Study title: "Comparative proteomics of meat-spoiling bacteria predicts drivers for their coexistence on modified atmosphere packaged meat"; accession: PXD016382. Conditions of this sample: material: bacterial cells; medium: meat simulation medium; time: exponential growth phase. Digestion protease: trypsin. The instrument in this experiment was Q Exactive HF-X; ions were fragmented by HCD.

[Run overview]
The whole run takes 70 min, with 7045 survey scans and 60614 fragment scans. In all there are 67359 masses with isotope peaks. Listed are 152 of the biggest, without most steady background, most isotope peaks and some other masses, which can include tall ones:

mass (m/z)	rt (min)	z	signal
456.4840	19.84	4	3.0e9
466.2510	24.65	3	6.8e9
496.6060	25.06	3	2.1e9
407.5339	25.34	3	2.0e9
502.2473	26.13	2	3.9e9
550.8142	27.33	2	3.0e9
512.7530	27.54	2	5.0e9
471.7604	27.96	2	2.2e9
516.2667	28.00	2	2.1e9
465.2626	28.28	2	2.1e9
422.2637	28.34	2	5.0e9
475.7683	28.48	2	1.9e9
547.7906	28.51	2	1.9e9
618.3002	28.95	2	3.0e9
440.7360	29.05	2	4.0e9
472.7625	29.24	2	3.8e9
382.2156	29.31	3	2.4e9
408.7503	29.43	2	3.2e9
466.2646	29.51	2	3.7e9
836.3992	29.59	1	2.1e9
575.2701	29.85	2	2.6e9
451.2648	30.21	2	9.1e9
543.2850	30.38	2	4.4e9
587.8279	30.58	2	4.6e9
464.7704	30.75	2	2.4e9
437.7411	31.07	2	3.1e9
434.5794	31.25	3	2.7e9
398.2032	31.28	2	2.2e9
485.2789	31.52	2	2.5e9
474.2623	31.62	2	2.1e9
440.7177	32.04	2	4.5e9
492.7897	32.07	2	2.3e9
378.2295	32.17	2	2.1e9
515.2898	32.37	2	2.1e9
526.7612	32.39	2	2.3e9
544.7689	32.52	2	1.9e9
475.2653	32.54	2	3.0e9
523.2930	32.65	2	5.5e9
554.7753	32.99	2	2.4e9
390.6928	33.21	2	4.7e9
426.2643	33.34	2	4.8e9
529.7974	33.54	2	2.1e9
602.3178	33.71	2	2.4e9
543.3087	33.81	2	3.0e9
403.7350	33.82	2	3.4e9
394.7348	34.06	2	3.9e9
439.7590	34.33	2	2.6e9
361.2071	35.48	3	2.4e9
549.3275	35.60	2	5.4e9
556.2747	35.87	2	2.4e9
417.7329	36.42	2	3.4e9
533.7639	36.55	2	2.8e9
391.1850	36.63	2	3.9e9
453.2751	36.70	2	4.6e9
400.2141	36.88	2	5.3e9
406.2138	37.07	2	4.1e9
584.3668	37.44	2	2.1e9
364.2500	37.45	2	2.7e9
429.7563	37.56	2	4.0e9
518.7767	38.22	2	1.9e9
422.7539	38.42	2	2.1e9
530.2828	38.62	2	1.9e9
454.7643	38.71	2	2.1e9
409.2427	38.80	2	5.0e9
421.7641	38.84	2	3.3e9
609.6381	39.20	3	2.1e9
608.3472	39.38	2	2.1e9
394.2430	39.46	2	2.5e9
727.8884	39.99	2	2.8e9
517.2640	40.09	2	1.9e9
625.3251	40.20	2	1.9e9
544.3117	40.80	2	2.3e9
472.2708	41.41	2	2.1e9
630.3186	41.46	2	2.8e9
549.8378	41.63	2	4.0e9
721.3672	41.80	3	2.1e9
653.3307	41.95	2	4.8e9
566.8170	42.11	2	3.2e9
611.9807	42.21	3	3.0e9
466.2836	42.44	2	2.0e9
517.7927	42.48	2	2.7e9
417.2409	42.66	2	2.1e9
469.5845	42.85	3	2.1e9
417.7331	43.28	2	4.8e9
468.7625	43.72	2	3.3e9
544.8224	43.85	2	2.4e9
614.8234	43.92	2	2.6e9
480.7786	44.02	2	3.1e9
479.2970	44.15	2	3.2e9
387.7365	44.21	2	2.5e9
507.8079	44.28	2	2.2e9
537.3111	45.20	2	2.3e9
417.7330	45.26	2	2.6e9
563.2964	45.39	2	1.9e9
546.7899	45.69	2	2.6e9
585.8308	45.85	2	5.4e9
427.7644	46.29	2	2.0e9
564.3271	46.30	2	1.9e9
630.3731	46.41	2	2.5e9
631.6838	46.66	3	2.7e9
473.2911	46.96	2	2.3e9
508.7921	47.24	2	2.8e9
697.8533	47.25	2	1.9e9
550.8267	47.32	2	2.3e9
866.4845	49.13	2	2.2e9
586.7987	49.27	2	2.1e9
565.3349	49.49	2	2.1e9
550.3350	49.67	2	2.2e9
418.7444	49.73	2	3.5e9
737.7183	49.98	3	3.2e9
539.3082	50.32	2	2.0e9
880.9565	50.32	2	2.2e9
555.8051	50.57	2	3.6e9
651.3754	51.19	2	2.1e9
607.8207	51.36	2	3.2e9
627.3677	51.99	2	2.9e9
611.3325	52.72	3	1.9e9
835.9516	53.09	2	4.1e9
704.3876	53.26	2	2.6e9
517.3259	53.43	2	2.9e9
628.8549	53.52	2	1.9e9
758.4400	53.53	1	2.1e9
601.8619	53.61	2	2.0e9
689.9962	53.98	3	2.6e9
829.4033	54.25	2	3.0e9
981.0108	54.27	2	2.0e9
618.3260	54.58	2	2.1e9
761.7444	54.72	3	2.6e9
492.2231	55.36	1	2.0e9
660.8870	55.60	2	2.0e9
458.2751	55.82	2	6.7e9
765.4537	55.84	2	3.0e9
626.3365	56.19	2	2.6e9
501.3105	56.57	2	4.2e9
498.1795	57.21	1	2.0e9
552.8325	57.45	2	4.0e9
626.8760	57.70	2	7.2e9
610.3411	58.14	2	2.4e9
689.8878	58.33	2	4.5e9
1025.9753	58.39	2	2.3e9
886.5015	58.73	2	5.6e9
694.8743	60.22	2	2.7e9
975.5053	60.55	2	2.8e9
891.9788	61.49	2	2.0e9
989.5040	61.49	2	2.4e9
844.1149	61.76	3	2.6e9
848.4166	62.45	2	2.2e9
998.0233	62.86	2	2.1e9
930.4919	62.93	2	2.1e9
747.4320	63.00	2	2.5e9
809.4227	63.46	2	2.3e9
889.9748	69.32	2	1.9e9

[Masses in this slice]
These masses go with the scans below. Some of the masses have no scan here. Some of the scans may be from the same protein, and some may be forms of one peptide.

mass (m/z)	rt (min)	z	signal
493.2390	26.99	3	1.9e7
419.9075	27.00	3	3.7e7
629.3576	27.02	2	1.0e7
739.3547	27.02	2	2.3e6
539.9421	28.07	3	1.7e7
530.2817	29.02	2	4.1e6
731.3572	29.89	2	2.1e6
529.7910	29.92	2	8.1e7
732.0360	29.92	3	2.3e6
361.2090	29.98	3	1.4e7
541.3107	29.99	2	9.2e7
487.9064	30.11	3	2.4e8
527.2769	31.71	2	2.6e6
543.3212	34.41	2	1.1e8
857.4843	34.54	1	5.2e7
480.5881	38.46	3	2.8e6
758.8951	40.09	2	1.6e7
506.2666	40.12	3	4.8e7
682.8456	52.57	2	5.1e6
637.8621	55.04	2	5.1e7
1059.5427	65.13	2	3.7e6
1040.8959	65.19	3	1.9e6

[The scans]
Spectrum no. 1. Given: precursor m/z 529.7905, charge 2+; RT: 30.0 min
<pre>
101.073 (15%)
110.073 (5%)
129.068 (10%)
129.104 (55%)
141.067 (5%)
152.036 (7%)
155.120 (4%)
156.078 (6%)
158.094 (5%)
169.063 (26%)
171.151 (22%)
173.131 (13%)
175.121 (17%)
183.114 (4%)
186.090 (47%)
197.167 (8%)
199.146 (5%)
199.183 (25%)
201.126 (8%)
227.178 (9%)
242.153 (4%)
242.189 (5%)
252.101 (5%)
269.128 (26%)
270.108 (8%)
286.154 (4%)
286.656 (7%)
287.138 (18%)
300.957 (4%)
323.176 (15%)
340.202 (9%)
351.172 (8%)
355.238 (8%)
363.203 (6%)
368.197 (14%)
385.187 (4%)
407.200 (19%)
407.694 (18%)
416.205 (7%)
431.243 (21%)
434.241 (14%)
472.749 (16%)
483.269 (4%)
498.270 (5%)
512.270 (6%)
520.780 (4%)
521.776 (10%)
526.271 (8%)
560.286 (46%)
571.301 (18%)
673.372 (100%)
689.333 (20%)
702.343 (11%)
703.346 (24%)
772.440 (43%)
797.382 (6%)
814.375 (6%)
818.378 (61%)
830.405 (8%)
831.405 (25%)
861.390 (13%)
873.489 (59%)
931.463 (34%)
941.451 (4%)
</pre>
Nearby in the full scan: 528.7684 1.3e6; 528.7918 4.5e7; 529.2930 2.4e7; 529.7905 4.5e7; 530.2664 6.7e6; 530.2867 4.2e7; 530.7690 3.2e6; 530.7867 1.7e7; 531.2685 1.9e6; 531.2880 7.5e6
Annotated peaks:
mz,ion
175.12,y1
431.24,y4
560.29,y5
673.37,y6
772.44,y7
873.49,y8
186.09,b2
287.14,b3
169.06,b2-NH3
269.13,b3-H2O
270.11,b3-NH3
368.20,b4-H2O
158.09,a2
520.78,prec-H2O++
173.13,int. TV-CO
183.11,int. TV-H2O
201.13,int. TV
101.07,Imm-Q
Putative peptide: GQTVIENAAR
Reliability: confident, 99%
Source protein: UDP-N-acetylglucosamine 1-carboxyvinyltransferase (murA, A0A9Q3SYM9)
Another precursor seems to contribute: LLQMHATSR (2+), giving b2 227.18, b3 355.24, y3 363.20, y4 434.24, y5 571.30, y6 702.34, y7 830.41

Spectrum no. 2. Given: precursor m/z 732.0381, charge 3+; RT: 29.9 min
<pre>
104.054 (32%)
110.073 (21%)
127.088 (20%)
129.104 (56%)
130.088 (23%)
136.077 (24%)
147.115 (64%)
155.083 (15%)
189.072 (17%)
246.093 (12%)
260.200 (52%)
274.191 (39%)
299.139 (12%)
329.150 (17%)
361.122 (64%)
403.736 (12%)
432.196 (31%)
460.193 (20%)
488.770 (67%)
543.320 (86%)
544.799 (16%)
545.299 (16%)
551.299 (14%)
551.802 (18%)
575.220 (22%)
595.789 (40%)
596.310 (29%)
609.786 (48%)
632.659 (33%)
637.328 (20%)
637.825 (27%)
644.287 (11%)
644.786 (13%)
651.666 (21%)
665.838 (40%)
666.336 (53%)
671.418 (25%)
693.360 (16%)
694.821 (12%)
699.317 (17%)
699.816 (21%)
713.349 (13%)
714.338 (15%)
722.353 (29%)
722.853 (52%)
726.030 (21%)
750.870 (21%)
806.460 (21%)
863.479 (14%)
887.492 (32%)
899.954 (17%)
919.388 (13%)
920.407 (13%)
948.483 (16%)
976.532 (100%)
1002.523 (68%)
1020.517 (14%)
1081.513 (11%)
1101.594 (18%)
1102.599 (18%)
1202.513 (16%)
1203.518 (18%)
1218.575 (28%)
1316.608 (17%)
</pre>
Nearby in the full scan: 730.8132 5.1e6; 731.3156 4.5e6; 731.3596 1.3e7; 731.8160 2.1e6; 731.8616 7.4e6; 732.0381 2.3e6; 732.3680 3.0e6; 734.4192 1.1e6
Annotated peaks:
mz,ion
1002.52,y18++
189.07,b2
246.09,b3
361.12,b4
460.19,b5
575.22,b6
919.39,b9
1202.51,b12
722.35,b14++
1102.60,y9-NH3
551.80,y9-NH3++
713.35,b14-H2O++
432.20,a5
329.15,int. GGDV
104.05,Imm-M
136.08,Imm-Y
722.85,b14++ isotope
1203.52,b12 isotope
Putative peptide: MGGDVDSEKPGEIKINYSPR with an M+2 precursor
Reliability: likely, 65%
Other contenders: anything else, unlikely, 35%
Source protein: UDP-N-acetylglucosamine 1-carboxyvinyltransferase (murA, A0A9Q3SYM9), if the peptide is right

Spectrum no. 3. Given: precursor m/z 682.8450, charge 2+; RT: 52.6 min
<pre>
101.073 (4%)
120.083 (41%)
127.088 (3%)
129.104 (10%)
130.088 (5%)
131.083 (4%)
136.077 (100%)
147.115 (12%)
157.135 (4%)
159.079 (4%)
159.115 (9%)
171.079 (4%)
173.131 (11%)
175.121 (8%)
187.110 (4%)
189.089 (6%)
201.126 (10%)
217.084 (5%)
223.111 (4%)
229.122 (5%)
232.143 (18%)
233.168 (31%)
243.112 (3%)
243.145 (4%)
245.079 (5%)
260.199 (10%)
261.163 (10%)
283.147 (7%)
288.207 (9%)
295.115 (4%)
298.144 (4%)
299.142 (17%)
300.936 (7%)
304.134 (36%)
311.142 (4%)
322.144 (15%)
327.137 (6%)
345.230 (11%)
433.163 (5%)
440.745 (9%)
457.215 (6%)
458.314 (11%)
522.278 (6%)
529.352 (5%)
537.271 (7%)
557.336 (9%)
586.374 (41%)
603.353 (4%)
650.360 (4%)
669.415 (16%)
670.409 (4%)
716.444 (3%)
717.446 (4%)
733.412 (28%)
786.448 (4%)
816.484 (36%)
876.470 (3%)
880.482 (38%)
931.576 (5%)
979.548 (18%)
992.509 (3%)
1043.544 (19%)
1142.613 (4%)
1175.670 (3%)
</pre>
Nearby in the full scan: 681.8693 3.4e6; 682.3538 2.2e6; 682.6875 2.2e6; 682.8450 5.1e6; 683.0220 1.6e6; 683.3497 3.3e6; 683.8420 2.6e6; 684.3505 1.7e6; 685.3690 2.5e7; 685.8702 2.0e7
Annotated peaks:
mz,ion
175.12,y1
232.14,y2
345.23,y3
458.31,y4
529.35,y5
586.37,y6
733.41,y7
880.48,y8
440.75,y8++
1043.54,y9
522.28,y9++
159.08,b2
322.14,b3
669.42,y7-CH4SO
816.48,y8-CH4SO
979.55,y9-CH4SO
1142.61,y10-CH4SO
304.13,b3-H2O
131.08,a2
283.15,int. YF-CO
295.12,int. FM[Oxidation]
299.14,int. YY-CO
311.14,int. YF
327.14,int. YY
120.08,Imm-F
136.08,Imm-Y
Putative peptide: ASYYFM[Oxidation]GALLGR
Reliability: confident, 99%
Source protein: UDP-N-acetylglucosamine 1-carboxyvinyltransferase (murA, A0A9Q3SYM9)

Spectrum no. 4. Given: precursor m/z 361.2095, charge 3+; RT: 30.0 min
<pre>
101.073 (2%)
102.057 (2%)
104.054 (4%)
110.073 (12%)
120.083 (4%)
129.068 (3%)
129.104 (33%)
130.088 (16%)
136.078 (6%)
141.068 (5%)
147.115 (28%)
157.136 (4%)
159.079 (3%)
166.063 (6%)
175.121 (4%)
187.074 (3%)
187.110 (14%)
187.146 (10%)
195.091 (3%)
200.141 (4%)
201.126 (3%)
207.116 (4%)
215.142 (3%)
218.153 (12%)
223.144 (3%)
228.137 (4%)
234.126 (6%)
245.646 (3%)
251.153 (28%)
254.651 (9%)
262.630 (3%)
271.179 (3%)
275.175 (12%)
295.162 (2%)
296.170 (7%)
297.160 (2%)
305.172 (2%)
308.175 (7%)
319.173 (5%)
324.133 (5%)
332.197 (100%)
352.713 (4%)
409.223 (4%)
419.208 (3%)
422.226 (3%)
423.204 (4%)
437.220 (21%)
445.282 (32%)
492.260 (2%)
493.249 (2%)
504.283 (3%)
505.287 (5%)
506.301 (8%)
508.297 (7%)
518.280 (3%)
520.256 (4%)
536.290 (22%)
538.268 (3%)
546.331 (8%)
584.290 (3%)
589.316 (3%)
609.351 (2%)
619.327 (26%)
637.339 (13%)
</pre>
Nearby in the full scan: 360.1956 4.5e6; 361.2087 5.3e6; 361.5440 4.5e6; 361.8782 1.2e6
Annotated peaks:
mz,ion
147.12,y1
218.15,y2
275.18,y3
332.20,y4
445.28,y5
223.14,y5++
546.33,y6
251.15,b2
308.18,b3
437.22,b4
536.29,b5
637.34,b6
319.17,b6++
129.10,y1-H2O
130.09,y1-NH3
200.14,y2-H2O
201.13,y2-NH3
419.21,b4-H2O
518.28,b5-H2O
619.33,b6-H2O
409.22,a4
508.30,a5
101.07,int. GA-CO
129.07,int. GA
159.08,int. GE-CO
187.07,int. GE
187.15,int. TI-CO
195.09,int. HG
215.14,int. TI
228.14,int. IGG
324.13,int. HGE
423.20,int. HGEV
102.06,Imm-E
110.07,Imm-H
Putative peptide: LHGEVTIGGAK
Reliability: confident, 99%
Source protein: UDP-N-acetylglucosamine 1-carboxyvinyltransferase (murA, A0A9Q3SYM9)

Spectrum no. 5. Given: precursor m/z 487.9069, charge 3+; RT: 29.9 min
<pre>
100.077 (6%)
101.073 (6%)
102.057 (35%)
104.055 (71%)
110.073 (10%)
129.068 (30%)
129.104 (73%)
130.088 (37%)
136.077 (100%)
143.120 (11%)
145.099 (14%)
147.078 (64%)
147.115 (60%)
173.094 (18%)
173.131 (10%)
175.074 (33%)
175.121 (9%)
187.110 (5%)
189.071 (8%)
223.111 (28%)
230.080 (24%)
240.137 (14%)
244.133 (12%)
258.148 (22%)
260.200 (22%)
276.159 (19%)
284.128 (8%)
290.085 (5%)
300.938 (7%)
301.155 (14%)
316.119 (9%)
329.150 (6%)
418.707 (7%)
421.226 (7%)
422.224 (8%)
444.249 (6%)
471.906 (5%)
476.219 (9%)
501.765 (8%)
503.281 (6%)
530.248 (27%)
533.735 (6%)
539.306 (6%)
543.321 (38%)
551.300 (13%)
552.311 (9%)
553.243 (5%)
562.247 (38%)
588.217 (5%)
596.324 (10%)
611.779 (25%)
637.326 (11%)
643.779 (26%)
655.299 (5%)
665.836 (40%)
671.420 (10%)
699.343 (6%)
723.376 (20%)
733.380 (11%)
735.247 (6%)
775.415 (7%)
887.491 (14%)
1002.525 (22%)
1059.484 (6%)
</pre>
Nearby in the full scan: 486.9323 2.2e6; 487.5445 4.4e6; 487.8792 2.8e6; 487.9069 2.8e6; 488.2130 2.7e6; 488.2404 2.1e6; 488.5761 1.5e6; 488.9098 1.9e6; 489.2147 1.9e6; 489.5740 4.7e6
Annotated peaks:
mz,ion
147.12,y1
260.20,y2
543.32,y5
671.42,y6
887.49,y8
444.25,y8++
1002.53,y9
501.77,y9++
551.30,y10++
637.33,y12++
665.84,y13++
189.07,b2
129.10,y1-H2O
130.09,y1-NH3
230.08,int. GGD
284.13,int. PGE
329.15,int. GGDV
102.06,Imm-E
104.06,Imm-M
Putative peptide: MGGDVDSEKPGEIK
Reliability: confident, 99%
Source protein: UDP-N-acetylglucosamine 1-carboxyvinyltransferase (murA, A0A9Q3SYM9)

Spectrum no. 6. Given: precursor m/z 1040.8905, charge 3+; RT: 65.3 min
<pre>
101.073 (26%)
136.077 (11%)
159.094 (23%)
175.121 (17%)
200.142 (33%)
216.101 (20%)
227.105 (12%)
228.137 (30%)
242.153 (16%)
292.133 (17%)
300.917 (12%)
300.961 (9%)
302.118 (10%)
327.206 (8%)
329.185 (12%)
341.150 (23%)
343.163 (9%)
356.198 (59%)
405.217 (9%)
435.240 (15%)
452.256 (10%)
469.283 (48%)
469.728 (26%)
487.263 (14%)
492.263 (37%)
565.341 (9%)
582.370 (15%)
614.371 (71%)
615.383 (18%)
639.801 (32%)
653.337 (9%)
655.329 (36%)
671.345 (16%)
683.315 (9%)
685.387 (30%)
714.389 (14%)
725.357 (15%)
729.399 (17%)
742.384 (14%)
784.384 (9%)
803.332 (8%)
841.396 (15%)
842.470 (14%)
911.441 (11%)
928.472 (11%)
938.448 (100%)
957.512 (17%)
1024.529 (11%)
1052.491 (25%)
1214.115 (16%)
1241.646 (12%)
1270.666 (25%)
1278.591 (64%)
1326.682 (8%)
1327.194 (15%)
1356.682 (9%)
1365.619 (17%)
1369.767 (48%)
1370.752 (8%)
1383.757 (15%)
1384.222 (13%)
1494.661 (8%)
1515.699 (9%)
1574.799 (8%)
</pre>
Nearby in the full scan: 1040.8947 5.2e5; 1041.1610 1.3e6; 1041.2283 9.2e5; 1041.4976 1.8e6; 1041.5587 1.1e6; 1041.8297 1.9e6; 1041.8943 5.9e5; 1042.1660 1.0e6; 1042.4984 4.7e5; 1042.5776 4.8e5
Annotated peaks:
mz,ion
175.12,y1
614.37,y5
729.40,y6
957.51,y8
228.14,b2
356.20,b3
469.28,b4
582.37,b5
452.26,b4-NH3
565.34,b5-NH3
200.14,a2
343.16,int. NLD
405.22,int. SVFA
101.07,Imm-Q
Putative peptide: NLQLILNAMNVHSVFANGNLDIDPTQIR
Reliability: probable, 90%
Source protein: UDP-N-acetylglucosamine 1-carboxyvinyltransferase (murA, A0A9Q3SYM9)

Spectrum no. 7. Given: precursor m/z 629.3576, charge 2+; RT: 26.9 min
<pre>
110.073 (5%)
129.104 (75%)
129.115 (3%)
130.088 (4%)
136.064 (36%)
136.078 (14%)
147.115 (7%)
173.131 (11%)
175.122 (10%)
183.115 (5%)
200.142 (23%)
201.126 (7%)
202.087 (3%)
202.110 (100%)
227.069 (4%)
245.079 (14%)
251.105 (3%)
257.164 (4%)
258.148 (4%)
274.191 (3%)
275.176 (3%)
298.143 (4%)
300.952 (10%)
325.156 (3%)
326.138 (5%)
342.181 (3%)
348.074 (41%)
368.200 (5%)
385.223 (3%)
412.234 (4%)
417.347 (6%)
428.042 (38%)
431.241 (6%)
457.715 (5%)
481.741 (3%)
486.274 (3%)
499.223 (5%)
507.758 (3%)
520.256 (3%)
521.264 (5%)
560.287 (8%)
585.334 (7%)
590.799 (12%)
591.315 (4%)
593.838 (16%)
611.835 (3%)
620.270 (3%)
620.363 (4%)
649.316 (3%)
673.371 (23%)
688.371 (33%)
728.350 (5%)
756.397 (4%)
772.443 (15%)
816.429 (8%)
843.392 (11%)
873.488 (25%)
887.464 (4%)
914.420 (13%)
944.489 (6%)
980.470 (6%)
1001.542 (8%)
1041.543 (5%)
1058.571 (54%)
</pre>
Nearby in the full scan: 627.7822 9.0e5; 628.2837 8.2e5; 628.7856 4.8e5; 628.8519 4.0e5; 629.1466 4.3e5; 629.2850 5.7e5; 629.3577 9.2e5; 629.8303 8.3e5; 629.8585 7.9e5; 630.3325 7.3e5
Against scan 1, the neutral mass is about 199.13 Da heavier. Recurring here: scan 1's y1, y4, y5, y6, y7 and y8. Shifted by that mass: scan 1's b2 to 385.22 (b4 here), b3 to 486.27 (b5 here).
Annotated peaks:
mz,ion
175.12,y1
431.24,y4
560.29,y5
673.37,y6
772.44,y7
873.49,y8
1001.54,y9
1058.57,y10
593.84,y11++
200.14,b2
257.16,b3
385.22,b4
486.27,b5
1041.54,y10-NH3
183.12,b2-NH3
368.20,b4-NH3
129.12,Imm-R
Putative peptide: AKGQTVIENAAR
Reliability: confident, 99%
Source protein: UDP-N-acetylglucosamine 1-carboxyvinyltransferase (murA, A0A9Q3SYM9)

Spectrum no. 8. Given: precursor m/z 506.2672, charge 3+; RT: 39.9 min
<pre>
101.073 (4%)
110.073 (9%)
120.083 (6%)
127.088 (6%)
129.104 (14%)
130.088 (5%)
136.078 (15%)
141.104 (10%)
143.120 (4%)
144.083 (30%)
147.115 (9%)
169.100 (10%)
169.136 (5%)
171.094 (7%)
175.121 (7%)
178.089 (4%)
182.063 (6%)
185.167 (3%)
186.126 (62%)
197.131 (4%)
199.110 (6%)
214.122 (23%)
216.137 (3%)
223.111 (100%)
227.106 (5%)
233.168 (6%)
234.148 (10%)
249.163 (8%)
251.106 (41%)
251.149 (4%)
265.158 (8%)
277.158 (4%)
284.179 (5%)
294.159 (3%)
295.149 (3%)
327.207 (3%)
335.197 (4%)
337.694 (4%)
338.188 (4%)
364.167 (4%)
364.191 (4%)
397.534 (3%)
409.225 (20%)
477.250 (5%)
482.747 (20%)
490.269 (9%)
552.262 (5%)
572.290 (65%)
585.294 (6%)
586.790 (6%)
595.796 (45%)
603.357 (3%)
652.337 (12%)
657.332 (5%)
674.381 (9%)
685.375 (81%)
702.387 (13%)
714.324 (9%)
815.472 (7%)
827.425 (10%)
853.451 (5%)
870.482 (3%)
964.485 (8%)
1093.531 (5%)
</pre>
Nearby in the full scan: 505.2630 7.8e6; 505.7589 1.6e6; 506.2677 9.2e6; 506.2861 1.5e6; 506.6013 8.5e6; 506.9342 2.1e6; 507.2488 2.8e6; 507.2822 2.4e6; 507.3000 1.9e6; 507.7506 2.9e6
Annotated peaks:
mz,ion
147.12,y1
234.15,y2
335.20,y3
585.29,y5
827.43,y7
964.49,y8
482.75,y8++
1093.53,y9
595.80,y10++
397.53,y10+++
652.34,y11++
214.12,b2
327.21,b3
129.10,y1-H2O
130.09,y1-NH3
216.14,y2-H2O
586.79,y10-H2O++
186.13,a2
364.17,int. PEH
477.25,int. IPEH
110.07,Imm-H
136.08,Imm-Y
Putative peptide: NVIPEHLESYTSK
Reliability: confident, 99%
Source protein: UDP-N-acetylglucosamine 1-carboxyvinyltransferase (murA, A0A9Q3SYM9)

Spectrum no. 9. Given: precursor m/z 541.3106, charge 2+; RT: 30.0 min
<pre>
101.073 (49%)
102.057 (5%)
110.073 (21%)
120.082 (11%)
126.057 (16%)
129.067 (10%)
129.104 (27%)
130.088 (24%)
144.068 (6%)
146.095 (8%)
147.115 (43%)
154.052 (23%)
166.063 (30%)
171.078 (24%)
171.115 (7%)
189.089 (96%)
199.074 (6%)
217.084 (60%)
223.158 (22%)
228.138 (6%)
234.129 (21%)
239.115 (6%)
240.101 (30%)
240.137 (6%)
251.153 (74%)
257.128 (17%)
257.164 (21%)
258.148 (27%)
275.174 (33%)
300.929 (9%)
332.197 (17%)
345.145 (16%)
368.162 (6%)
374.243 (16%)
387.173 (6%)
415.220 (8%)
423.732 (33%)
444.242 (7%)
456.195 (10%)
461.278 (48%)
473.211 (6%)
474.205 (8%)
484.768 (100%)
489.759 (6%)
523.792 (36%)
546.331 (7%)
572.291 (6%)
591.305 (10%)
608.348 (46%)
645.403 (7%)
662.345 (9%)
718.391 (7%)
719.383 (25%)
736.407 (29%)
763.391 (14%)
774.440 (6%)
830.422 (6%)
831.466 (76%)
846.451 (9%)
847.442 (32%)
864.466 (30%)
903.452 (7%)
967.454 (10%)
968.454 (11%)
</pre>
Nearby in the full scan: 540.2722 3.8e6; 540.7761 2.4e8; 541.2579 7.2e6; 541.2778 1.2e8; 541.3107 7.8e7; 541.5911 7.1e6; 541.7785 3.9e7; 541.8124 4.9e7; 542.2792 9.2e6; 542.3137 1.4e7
The same neutral mass as scan 4, in a different charge state and at about the same time. Recurring here: that scan's b2, y1, y3, y4 and y6.
Annotated peaks:
mz,ion
147.12,y1
275.17,y3
332.20,y4
546.33,y6
645.40,y7
774.44,y8
831.47,y9
484.77,y10++
251.15,b2
864.47,b9
129.10,y1-H2O
130.09,y1-NH3
257.16,y3-H2O
258.15,y3-NH3
846.45,b9-H2O
423.73,b9-H2O++
223.16,a2
228.14,int. IGG
102.06,Imm-E
110.07,Imm-H
Putative peptide: LHGEVTIGGAK
Reliability: confident, 99%
Source protein: UDP-N-acetylglucosamine 1-carboxyvinyltransferase (murA, A0A9Q3SYM9)
Another precursor seems to contribute: SEQQFSVQK (2+), giving b2 217.08, b3 345.15, y3 374.24, y4 461.28, y5 608.35, y6 736.41

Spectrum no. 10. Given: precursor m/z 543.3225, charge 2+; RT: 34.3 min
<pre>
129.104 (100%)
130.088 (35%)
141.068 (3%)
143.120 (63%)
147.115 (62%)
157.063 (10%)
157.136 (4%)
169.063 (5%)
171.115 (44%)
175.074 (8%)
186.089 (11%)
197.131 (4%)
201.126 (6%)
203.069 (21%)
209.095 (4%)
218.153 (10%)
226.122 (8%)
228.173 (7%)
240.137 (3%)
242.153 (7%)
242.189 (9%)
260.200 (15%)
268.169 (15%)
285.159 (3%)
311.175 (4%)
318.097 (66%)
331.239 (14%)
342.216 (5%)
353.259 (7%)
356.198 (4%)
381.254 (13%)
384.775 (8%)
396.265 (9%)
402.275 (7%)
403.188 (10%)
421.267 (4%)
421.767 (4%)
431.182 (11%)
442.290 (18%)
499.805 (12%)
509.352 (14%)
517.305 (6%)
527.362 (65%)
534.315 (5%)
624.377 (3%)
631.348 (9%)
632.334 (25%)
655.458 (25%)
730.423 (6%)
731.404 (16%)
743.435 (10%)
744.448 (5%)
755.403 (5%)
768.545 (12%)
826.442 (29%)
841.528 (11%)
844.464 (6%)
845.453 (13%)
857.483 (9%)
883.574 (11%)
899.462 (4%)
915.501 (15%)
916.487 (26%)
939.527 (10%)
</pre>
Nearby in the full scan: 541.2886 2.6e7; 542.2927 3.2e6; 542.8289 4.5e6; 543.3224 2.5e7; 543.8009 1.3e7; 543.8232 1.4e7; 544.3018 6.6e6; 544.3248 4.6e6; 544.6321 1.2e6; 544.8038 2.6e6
Annotated peaks:
mz,ion
147.12,y1
260.20,y2
331.24,y3
527.36,y5
655.46,y6
768.55,y7
384.78,y7++
883.57,y8
442.29,y8++
499.81,y9++
203.07,b2
318.10,b3
431.18,b4
755.40,b7
826.44,b8
939.53,b9
129.10,y1-H2O
130.09,y1-NH3
242.19,y2-H2O
175.07,a2
403.19,a4
534.32,prec-H2O++
197.13,int. PV
268.17,int. PVA
381.25,int. PVAI
396.27,int. KPVA
Putative peptide: SDDLKPVAIK
Reliability: confident, 99%
Source protein: UDP-N-acetylglucosamine 1-carboxyvinyltransferase (murA, A0A9Q3SYM9)
Another precursor seems to contribute: AVANVNDAIAK (2+), giving b2 171.12, y2 218.15, b3 242.15, b4 356.20, y4 402.28, y5 517.31, y6 631.35, y7 730.42, y8 844.46, y9 915.50

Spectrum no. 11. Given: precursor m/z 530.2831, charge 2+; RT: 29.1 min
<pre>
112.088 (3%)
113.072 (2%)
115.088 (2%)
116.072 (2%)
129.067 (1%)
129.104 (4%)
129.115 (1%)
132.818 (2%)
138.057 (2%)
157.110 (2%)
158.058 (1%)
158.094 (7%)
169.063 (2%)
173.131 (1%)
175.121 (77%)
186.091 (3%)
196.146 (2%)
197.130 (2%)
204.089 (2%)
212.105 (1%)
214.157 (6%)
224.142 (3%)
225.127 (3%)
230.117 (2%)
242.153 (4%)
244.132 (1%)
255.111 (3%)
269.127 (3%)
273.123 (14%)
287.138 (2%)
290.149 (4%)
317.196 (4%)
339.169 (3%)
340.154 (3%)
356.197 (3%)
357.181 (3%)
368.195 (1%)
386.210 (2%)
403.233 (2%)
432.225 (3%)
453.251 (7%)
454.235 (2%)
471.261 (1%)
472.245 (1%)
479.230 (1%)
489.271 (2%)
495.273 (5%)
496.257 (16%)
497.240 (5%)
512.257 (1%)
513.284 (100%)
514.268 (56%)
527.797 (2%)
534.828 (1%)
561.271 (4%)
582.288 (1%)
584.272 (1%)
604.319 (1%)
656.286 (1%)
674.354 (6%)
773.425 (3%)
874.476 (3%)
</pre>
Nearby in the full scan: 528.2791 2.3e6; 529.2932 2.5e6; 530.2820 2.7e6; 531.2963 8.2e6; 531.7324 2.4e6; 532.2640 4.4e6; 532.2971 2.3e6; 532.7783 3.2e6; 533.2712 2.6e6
Relative to scan 1, the neutral mass is about 0.99 Da heavier. Shared peaks include that scan's b2, b3 and y1. Moved by the same mass: that scan's y4 to 432.23, y5 to 561.27, y6 to 674.35, y7 to 773.43, y8 to 874.48.
Annotated peaks:
mz,ion
175.12,y1
317.20,y3
432.23,y4
561.27,y5
674.35,y6
773.43,y7
874.48,y8
186.09,b2
287.14,b3
386.21,b4
157.11,y1-H2O
169.06,b2-NH3
269.13,b3-H2O
368.20,b4-H2O
158.09,a2
112.09,Imm-R-NH3
129.12,Imm-R
Putative peptide: GQTVIEN[Deamidated]AAR
Reliability: confident, 98%
Source protein: UDP-N-acetylglucosamine 1-carboxyvinyltransferase (murA, A0A9Q3SYM9)

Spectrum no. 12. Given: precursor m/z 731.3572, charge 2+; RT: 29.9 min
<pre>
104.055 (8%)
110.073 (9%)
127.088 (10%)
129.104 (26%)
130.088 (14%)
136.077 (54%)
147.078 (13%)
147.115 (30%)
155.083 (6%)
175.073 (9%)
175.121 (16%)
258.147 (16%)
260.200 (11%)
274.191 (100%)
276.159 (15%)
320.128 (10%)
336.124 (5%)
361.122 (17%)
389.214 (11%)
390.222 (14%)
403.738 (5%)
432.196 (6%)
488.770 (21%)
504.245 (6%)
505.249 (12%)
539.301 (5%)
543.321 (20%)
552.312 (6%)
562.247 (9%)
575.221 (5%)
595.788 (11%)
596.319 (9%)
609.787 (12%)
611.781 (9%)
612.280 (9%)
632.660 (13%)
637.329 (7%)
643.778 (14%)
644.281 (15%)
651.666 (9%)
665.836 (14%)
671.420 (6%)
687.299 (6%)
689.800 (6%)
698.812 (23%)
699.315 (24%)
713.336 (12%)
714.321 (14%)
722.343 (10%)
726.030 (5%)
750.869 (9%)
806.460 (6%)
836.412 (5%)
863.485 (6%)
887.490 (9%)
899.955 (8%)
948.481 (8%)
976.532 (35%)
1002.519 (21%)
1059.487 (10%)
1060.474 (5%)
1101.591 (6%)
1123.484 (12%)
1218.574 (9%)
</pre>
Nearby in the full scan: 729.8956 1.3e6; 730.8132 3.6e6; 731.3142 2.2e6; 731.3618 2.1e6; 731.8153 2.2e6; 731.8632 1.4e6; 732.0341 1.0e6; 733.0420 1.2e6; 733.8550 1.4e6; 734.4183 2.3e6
The same neutral mass as scan 5, at another charge and at about the same time. The peaks in common include scan 5's y1, y2, y5, y6, y8, y9, y12++ and y13++.
Annotated peaks:
mz,ion
147.12,y1
260.20,y2
543.32,y5
671.42,y6
887.49,y8
1002.52,y9
1101.59,y10
637.33,y12++
665.84,y13++
361.12,b4
575.22,b6
129.10,y1-H2O
130.09,y1-NH3
104.06,Imm-M
Putative peptide: MGGDVDSEKPGEIK
Reliability: confident, 99%
Source protein: UDP-N-acetylglucosamine 1-carboxyvinyltransferase (murA, A0A9Q3SYM9)

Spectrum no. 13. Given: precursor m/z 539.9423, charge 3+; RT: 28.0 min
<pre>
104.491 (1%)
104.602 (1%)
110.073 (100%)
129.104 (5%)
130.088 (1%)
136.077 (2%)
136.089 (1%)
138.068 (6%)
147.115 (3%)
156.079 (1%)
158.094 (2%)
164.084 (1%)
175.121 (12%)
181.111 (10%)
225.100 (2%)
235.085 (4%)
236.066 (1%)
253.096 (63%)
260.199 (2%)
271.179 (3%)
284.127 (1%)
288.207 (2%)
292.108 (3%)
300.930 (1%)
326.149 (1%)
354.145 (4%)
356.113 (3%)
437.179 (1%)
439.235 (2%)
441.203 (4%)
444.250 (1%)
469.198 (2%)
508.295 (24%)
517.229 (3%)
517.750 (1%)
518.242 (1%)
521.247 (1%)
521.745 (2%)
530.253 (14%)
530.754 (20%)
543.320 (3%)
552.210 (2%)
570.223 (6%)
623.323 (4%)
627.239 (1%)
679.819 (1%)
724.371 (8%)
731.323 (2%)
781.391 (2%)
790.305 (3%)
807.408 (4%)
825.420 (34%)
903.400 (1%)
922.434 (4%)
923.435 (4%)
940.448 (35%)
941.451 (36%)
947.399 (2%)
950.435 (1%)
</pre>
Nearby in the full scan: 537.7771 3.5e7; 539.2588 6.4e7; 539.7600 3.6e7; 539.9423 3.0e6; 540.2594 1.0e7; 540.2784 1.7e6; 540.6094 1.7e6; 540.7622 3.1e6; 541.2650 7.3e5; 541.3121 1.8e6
Compared with scan 12, the neutral mass is about 156.11 Da heavier. Shared peaks include that scan's y1, y2 and y5. Shifted by that mass: scan 12's b4 to 517.23 (b5 here), b6 to 731.32 (b7 here).
Annotated peaks:
mz,ion
147.12,y1
260.20,y2
543.32,y5
444.25,y8++
517.23,b5
731.32,b7
947.40,b9
129.10,y1-H2O
130.09,y1-NH3
164.08,b3-H2O++
Putative peptide: RMGGDVDSEKPGEIK
Reliability: probable, 90%
Source protein: UDP-N-acetylglucosamine 1-carboxyvinyltransferase (murA, A0A9Q3SYM9)
Another precursor seems to contribute: HDTTDGYIR (2+), giving y1 175.12, b2 253.10, y2 288.21, b3 354.15, y4 508.30, b5 570.22, y5 623.32, y6 724.37, b7 790.31, y7 825.42, b8 903.40, y8 940.45

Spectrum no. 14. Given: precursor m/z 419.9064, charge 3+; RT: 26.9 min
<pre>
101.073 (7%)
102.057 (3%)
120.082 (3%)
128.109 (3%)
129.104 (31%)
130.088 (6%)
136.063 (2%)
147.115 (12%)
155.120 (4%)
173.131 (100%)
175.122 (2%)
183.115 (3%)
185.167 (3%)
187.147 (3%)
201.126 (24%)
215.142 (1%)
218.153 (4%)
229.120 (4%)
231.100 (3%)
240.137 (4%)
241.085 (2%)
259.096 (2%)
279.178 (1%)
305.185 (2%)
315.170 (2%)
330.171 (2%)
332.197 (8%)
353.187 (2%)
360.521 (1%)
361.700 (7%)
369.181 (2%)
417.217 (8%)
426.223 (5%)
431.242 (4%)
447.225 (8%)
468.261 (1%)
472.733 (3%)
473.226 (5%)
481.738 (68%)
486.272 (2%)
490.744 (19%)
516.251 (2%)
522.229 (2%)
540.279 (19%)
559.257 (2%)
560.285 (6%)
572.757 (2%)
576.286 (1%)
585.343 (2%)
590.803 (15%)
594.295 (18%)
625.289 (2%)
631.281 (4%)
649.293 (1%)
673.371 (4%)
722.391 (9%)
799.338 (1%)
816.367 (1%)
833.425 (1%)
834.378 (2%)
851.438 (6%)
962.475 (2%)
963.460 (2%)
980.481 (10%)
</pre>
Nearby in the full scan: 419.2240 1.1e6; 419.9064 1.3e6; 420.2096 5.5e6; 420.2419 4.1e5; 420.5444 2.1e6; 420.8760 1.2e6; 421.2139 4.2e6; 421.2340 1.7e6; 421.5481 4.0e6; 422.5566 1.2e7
Same neutral mass as scan 7, in a different charge state and at about the same time. Recurring here: scan 7's b5, y1, y4, y5 and y6.
Annotated peaks:
mz,ion
175.12,y1
431.24,y4
560.29,y5
673.37,y6
486.27,b5
585.34,b6
183.12,b2-NH3
240.14,b3-NH3
120.08,b3-H2O++
468.26,b5-H2O
101.07,Imm-Q
102.06,Imm-E
Putative peptide: AKGQTVIENAAR
Reliability: probable, 90%
Source protein: UDP-N-acetylglucosamine 1-carboxyvinyltransferase (murA, A0A9Q3SYM9)

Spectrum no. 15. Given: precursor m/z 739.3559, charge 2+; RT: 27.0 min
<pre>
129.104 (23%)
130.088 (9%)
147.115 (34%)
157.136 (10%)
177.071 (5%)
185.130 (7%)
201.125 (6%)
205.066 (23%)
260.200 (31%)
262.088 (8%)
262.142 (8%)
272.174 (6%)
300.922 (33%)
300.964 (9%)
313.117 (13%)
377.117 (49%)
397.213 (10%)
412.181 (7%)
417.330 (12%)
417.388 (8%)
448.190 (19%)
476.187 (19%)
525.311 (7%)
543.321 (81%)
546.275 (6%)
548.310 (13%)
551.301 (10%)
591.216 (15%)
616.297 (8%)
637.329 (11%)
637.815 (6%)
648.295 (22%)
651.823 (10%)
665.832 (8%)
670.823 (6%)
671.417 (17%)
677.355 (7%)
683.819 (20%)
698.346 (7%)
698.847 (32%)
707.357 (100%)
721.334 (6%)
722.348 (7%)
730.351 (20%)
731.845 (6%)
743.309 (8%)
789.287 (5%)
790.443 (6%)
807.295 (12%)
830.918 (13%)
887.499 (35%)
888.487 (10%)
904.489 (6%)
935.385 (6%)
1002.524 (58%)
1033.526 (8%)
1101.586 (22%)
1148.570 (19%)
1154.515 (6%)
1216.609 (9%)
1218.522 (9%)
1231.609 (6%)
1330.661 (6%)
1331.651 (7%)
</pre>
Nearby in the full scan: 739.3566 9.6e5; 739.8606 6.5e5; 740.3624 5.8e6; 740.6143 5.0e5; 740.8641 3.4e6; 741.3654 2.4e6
Relative to scan 12, the neutral mass is about 16.00 Da heavier. Shared peaks include scan 12's y2, y5, y6, y8, y9, y10, y12++ and y13++. Moved by the same mass: that scan's b4 to 377.12, b6 to 591.22.
Annotated peaks:
mz,ion
147.12,y1
260.20,y2
543.32,y5
671.42,y6
887.50,y8
1002.52,y9
1101.59,y10
551.30,y10++
1216.61,y11
637.33,y12++
1330.66,y13
665.83,y13++
205.07,b2
262.09,b3
377.12,b4
476.19,b5
591.22,b6
807.30,b8
935.39,b9
1218.52,b12
129.10,y1-H2O
130.09,y1-NH3
525.31,y5-H2O
313.12,b4-CH4SO
789.29,b8-H2O
1154.52,b12-CH4SO
177.07,a2
448.19,a5
707.36,prec-CH4SO++
730.35,prec-H2O++
397.21,int. PGEI
Putative peptide: M[Oxidation]GGDVDSEKPGEIK
Reliability: confident, 99%
Source protein: UDP-N-acetylglucosamine 1-carboxyvinyltransferase (murA, A0A9Q3SYM9)

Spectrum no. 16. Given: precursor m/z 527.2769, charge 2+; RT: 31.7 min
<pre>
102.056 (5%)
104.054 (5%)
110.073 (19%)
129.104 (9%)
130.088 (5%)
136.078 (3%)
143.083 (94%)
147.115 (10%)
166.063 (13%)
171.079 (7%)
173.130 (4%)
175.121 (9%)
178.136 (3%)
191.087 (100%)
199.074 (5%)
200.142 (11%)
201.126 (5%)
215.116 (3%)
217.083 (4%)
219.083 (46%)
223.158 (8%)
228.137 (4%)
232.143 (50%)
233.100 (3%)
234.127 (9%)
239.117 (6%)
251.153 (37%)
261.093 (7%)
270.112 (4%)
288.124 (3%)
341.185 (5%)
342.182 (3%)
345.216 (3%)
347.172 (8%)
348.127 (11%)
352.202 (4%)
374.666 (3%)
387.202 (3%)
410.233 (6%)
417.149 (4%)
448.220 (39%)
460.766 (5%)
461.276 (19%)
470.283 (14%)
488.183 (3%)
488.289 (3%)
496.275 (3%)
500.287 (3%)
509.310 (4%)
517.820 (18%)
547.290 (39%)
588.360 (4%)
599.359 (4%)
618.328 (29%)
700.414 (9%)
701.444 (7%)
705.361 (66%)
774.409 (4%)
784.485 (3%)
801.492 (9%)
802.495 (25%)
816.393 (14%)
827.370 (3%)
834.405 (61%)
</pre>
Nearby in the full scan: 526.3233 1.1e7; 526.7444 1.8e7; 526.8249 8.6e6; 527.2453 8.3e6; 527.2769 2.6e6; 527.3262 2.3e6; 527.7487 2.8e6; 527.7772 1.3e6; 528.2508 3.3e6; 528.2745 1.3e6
Annotated peaks:
mz,ion
175.12,y1
387.20,y3
500.29,y4
599.36,y5
700.41,y6
217.08,b2
410.23,y7-H2O++
199.07,b2-H2O
110.07,Imm-H
Putative peptide: N[Deamidated]THTVIPDR
Reliability: possible, 45%
Other contenders: anything else, possible, 55%
Source protein: UDP-N-acetylglucosamine 1-carboxyvinyltransferase (murA, A0A9Q3SYM9), if the peptide is right

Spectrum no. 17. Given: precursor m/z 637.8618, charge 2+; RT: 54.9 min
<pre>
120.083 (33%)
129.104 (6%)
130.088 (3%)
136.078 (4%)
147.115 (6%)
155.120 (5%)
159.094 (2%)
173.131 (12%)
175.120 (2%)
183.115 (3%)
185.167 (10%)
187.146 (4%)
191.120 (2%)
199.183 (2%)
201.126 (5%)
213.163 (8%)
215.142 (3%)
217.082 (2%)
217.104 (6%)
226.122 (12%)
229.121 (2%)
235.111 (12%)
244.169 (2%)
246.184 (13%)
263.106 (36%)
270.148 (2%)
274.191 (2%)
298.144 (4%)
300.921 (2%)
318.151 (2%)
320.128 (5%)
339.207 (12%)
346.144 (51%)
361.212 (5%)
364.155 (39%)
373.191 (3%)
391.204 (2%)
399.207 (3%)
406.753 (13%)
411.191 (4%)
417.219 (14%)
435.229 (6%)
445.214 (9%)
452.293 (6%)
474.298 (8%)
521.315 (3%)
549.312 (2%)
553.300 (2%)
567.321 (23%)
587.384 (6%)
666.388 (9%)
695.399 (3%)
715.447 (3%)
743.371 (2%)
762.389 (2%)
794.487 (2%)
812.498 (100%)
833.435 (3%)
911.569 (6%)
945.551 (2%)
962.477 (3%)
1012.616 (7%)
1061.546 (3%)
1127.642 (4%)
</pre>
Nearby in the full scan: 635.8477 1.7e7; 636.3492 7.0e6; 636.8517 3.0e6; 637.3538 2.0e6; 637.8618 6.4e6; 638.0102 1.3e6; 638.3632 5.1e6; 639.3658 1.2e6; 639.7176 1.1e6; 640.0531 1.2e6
Annotated peaks:
mz,ion
147.12,y1
246.18,y2
361.21,y3
474.30,y4
587.38,y5
715.45,y6
812.50,y7
406.75,y7++
911.57,y8
1012.62,y9
1127.64,y10
263.11,b2
364.16,b3
129.10,y1-H2O
130.09,y1-NH3
794.49,y7-H2O
346.14,b3-H2O
445.21,b4-H2O
235.11,a2
173.13,int. TV-CO
183.12,int. TV-H2O
201.13,int. TV
226.12,int. PQ
229.12,int. LD
339.21,int. PQI
452.29,int. PQIL
567.32,int. PQILD
666.39,int. PQILDV
120.08,Imm-F
Putative peptide: FDTVPQILDVK
Reliability: confident, 99%
Source protein: UDP-N-acetylglucosamine 1-carboxyvinyltransferase (murA, A0A9Q3SYM9)

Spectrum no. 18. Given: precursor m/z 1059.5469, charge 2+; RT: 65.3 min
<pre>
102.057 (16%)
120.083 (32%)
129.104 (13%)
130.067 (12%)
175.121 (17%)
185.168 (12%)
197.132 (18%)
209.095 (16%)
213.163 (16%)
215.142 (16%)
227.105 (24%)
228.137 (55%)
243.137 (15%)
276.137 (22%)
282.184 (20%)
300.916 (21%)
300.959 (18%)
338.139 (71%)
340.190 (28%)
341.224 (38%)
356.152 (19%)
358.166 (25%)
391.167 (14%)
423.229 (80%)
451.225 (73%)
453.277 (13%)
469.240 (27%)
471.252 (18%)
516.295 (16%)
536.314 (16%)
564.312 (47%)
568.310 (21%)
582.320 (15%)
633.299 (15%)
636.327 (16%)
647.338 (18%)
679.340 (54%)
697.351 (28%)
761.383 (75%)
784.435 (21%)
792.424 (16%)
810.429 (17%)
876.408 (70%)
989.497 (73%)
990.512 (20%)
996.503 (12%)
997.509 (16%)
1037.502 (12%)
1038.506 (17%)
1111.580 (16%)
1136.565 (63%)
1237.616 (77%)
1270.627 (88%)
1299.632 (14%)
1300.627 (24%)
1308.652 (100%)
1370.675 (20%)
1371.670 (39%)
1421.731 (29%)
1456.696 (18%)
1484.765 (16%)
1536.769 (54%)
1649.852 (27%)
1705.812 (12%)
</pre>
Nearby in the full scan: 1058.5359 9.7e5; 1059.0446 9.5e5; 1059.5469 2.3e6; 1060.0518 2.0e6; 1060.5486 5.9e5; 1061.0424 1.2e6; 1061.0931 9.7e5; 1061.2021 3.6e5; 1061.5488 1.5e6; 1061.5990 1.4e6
Annotated peaks:
mz,ion
175.12,y1
516.30,y5
647.34,y6
761.38,y7
876.41,y8
989.50,y9
1136.57,y10
1237.62,y11
1308.65,y12
1421.73,y13
1536.77,y14
1649.85,y15
227.11,b2
356.15,b3
469.24,b4
582.32,b5
697.35,b6
810.43,b7
209.10,b2-H2O
338.14,b3-H2O
451.23,b4-H2O
564.31,b5-H2O
679.34,b6-H2O
792.42,b7-H2O
1111.58,b10-H2O
102.06,a1
215.14,int. EI-CO
243.14,int. EI
340.19,int. PEI
453.28,int. PEII
471.25,int. EIID
120.08,Imm-F
Putative peptide: EPEIIDIATFLN[Deamidated]NMGANVR
Reliability: confident, 98%
Source protein: UDP-N-acetylglucosamine 1-carboxyvinyltransferase (murA, A0A9Q3SYM9)

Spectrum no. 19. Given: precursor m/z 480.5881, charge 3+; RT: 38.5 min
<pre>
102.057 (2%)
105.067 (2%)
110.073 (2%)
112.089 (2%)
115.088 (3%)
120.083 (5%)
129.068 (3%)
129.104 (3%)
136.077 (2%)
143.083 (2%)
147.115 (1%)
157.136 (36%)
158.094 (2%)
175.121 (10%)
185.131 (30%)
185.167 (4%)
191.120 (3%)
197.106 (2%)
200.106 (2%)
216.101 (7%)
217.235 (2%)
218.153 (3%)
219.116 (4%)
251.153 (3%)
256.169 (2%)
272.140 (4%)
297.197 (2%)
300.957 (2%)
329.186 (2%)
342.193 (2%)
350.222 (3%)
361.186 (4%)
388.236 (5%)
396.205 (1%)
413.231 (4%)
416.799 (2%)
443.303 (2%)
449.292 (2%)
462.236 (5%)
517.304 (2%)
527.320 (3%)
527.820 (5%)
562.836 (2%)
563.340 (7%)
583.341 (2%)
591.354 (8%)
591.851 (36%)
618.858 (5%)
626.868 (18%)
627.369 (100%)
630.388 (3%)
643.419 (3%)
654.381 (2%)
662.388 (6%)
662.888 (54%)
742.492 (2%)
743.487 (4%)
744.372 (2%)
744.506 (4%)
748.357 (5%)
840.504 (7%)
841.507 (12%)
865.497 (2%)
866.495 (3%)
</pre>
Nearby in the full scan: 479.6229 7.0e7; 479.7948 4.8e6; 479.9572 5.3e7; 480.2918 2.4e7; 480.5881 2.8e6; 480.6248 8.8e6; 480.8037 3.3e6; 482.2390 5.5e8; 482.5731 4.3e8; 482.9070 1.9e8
Annotated peaks: none made
Putative peptide: none found

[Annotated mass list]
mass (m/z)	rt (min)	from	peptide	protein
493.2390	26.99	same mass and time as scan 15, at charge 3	M[Oxidation]GGDVDSEKPGEIK	murA
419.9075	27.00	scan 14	AKGQTVIENAAR	murA
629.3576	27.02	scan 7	AKGQTVIENAAR	murA
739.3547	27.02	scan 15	M[Oxidation]GGDVDSEKPGEIK	murA
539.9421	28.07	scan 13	RMGGDVDSEKPGEIK	murA
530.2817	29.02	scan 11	GQTVIEN[Deamidated]AAR	murA
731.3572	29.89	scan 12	MGGDVDSEKPGEIK	murA
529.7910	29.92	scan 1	GQTVIENAAR	murA
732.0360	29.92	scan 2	MGGDVDSEKPGEIKINYSPR with an M+2 precursor (uncertain)	murA, if the peptide is right
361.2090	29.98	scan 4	LHGEVTIGGAK	murA
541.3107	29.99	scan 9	LHGEVTIGGAK	murA
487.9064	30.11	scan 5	MGGDVDSEKPGEIK	murA
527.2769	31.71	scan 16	N[Deamidated]THTVIPDR (only a guess)	murA, if the peptide is right
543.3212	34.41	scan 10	SDDLKPVAIK	murA
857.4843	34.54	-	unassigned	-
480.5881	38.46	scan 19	unassigned	-
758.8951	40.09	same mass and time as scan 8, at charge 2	NVIPEHLESYTSK	murA
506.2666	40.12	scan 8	NVIPEHLESYTSK	murA
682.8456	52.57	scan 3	ASYYFM[Oxidation]GALLGR	murA
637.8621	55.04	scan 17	FDTVPQILDVK	murA
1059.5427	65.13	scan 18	EPEIIDIATFLN[Deamidated]NMGANVR	murA
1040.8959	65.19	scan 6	NLQLILNAMNVHSVFANGNLDIDPTQIR	murA

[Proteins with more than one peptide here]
- Scans 1, 3, 4, 5, 6, 7, 8, 9, 10, 11, 12, 13, 14, 15, 17 and 18: 11 peptides of UDP-N-acetylglucosamine 1-carboxyvinyltransferase (murA, A0A9Q3SYM9). These scans cover residues 12-22, 41-79, 93-104, 178-208, 256-268, 288-297 and 342-356 of its 428 residues. Scans 2 and 16 may belong here too.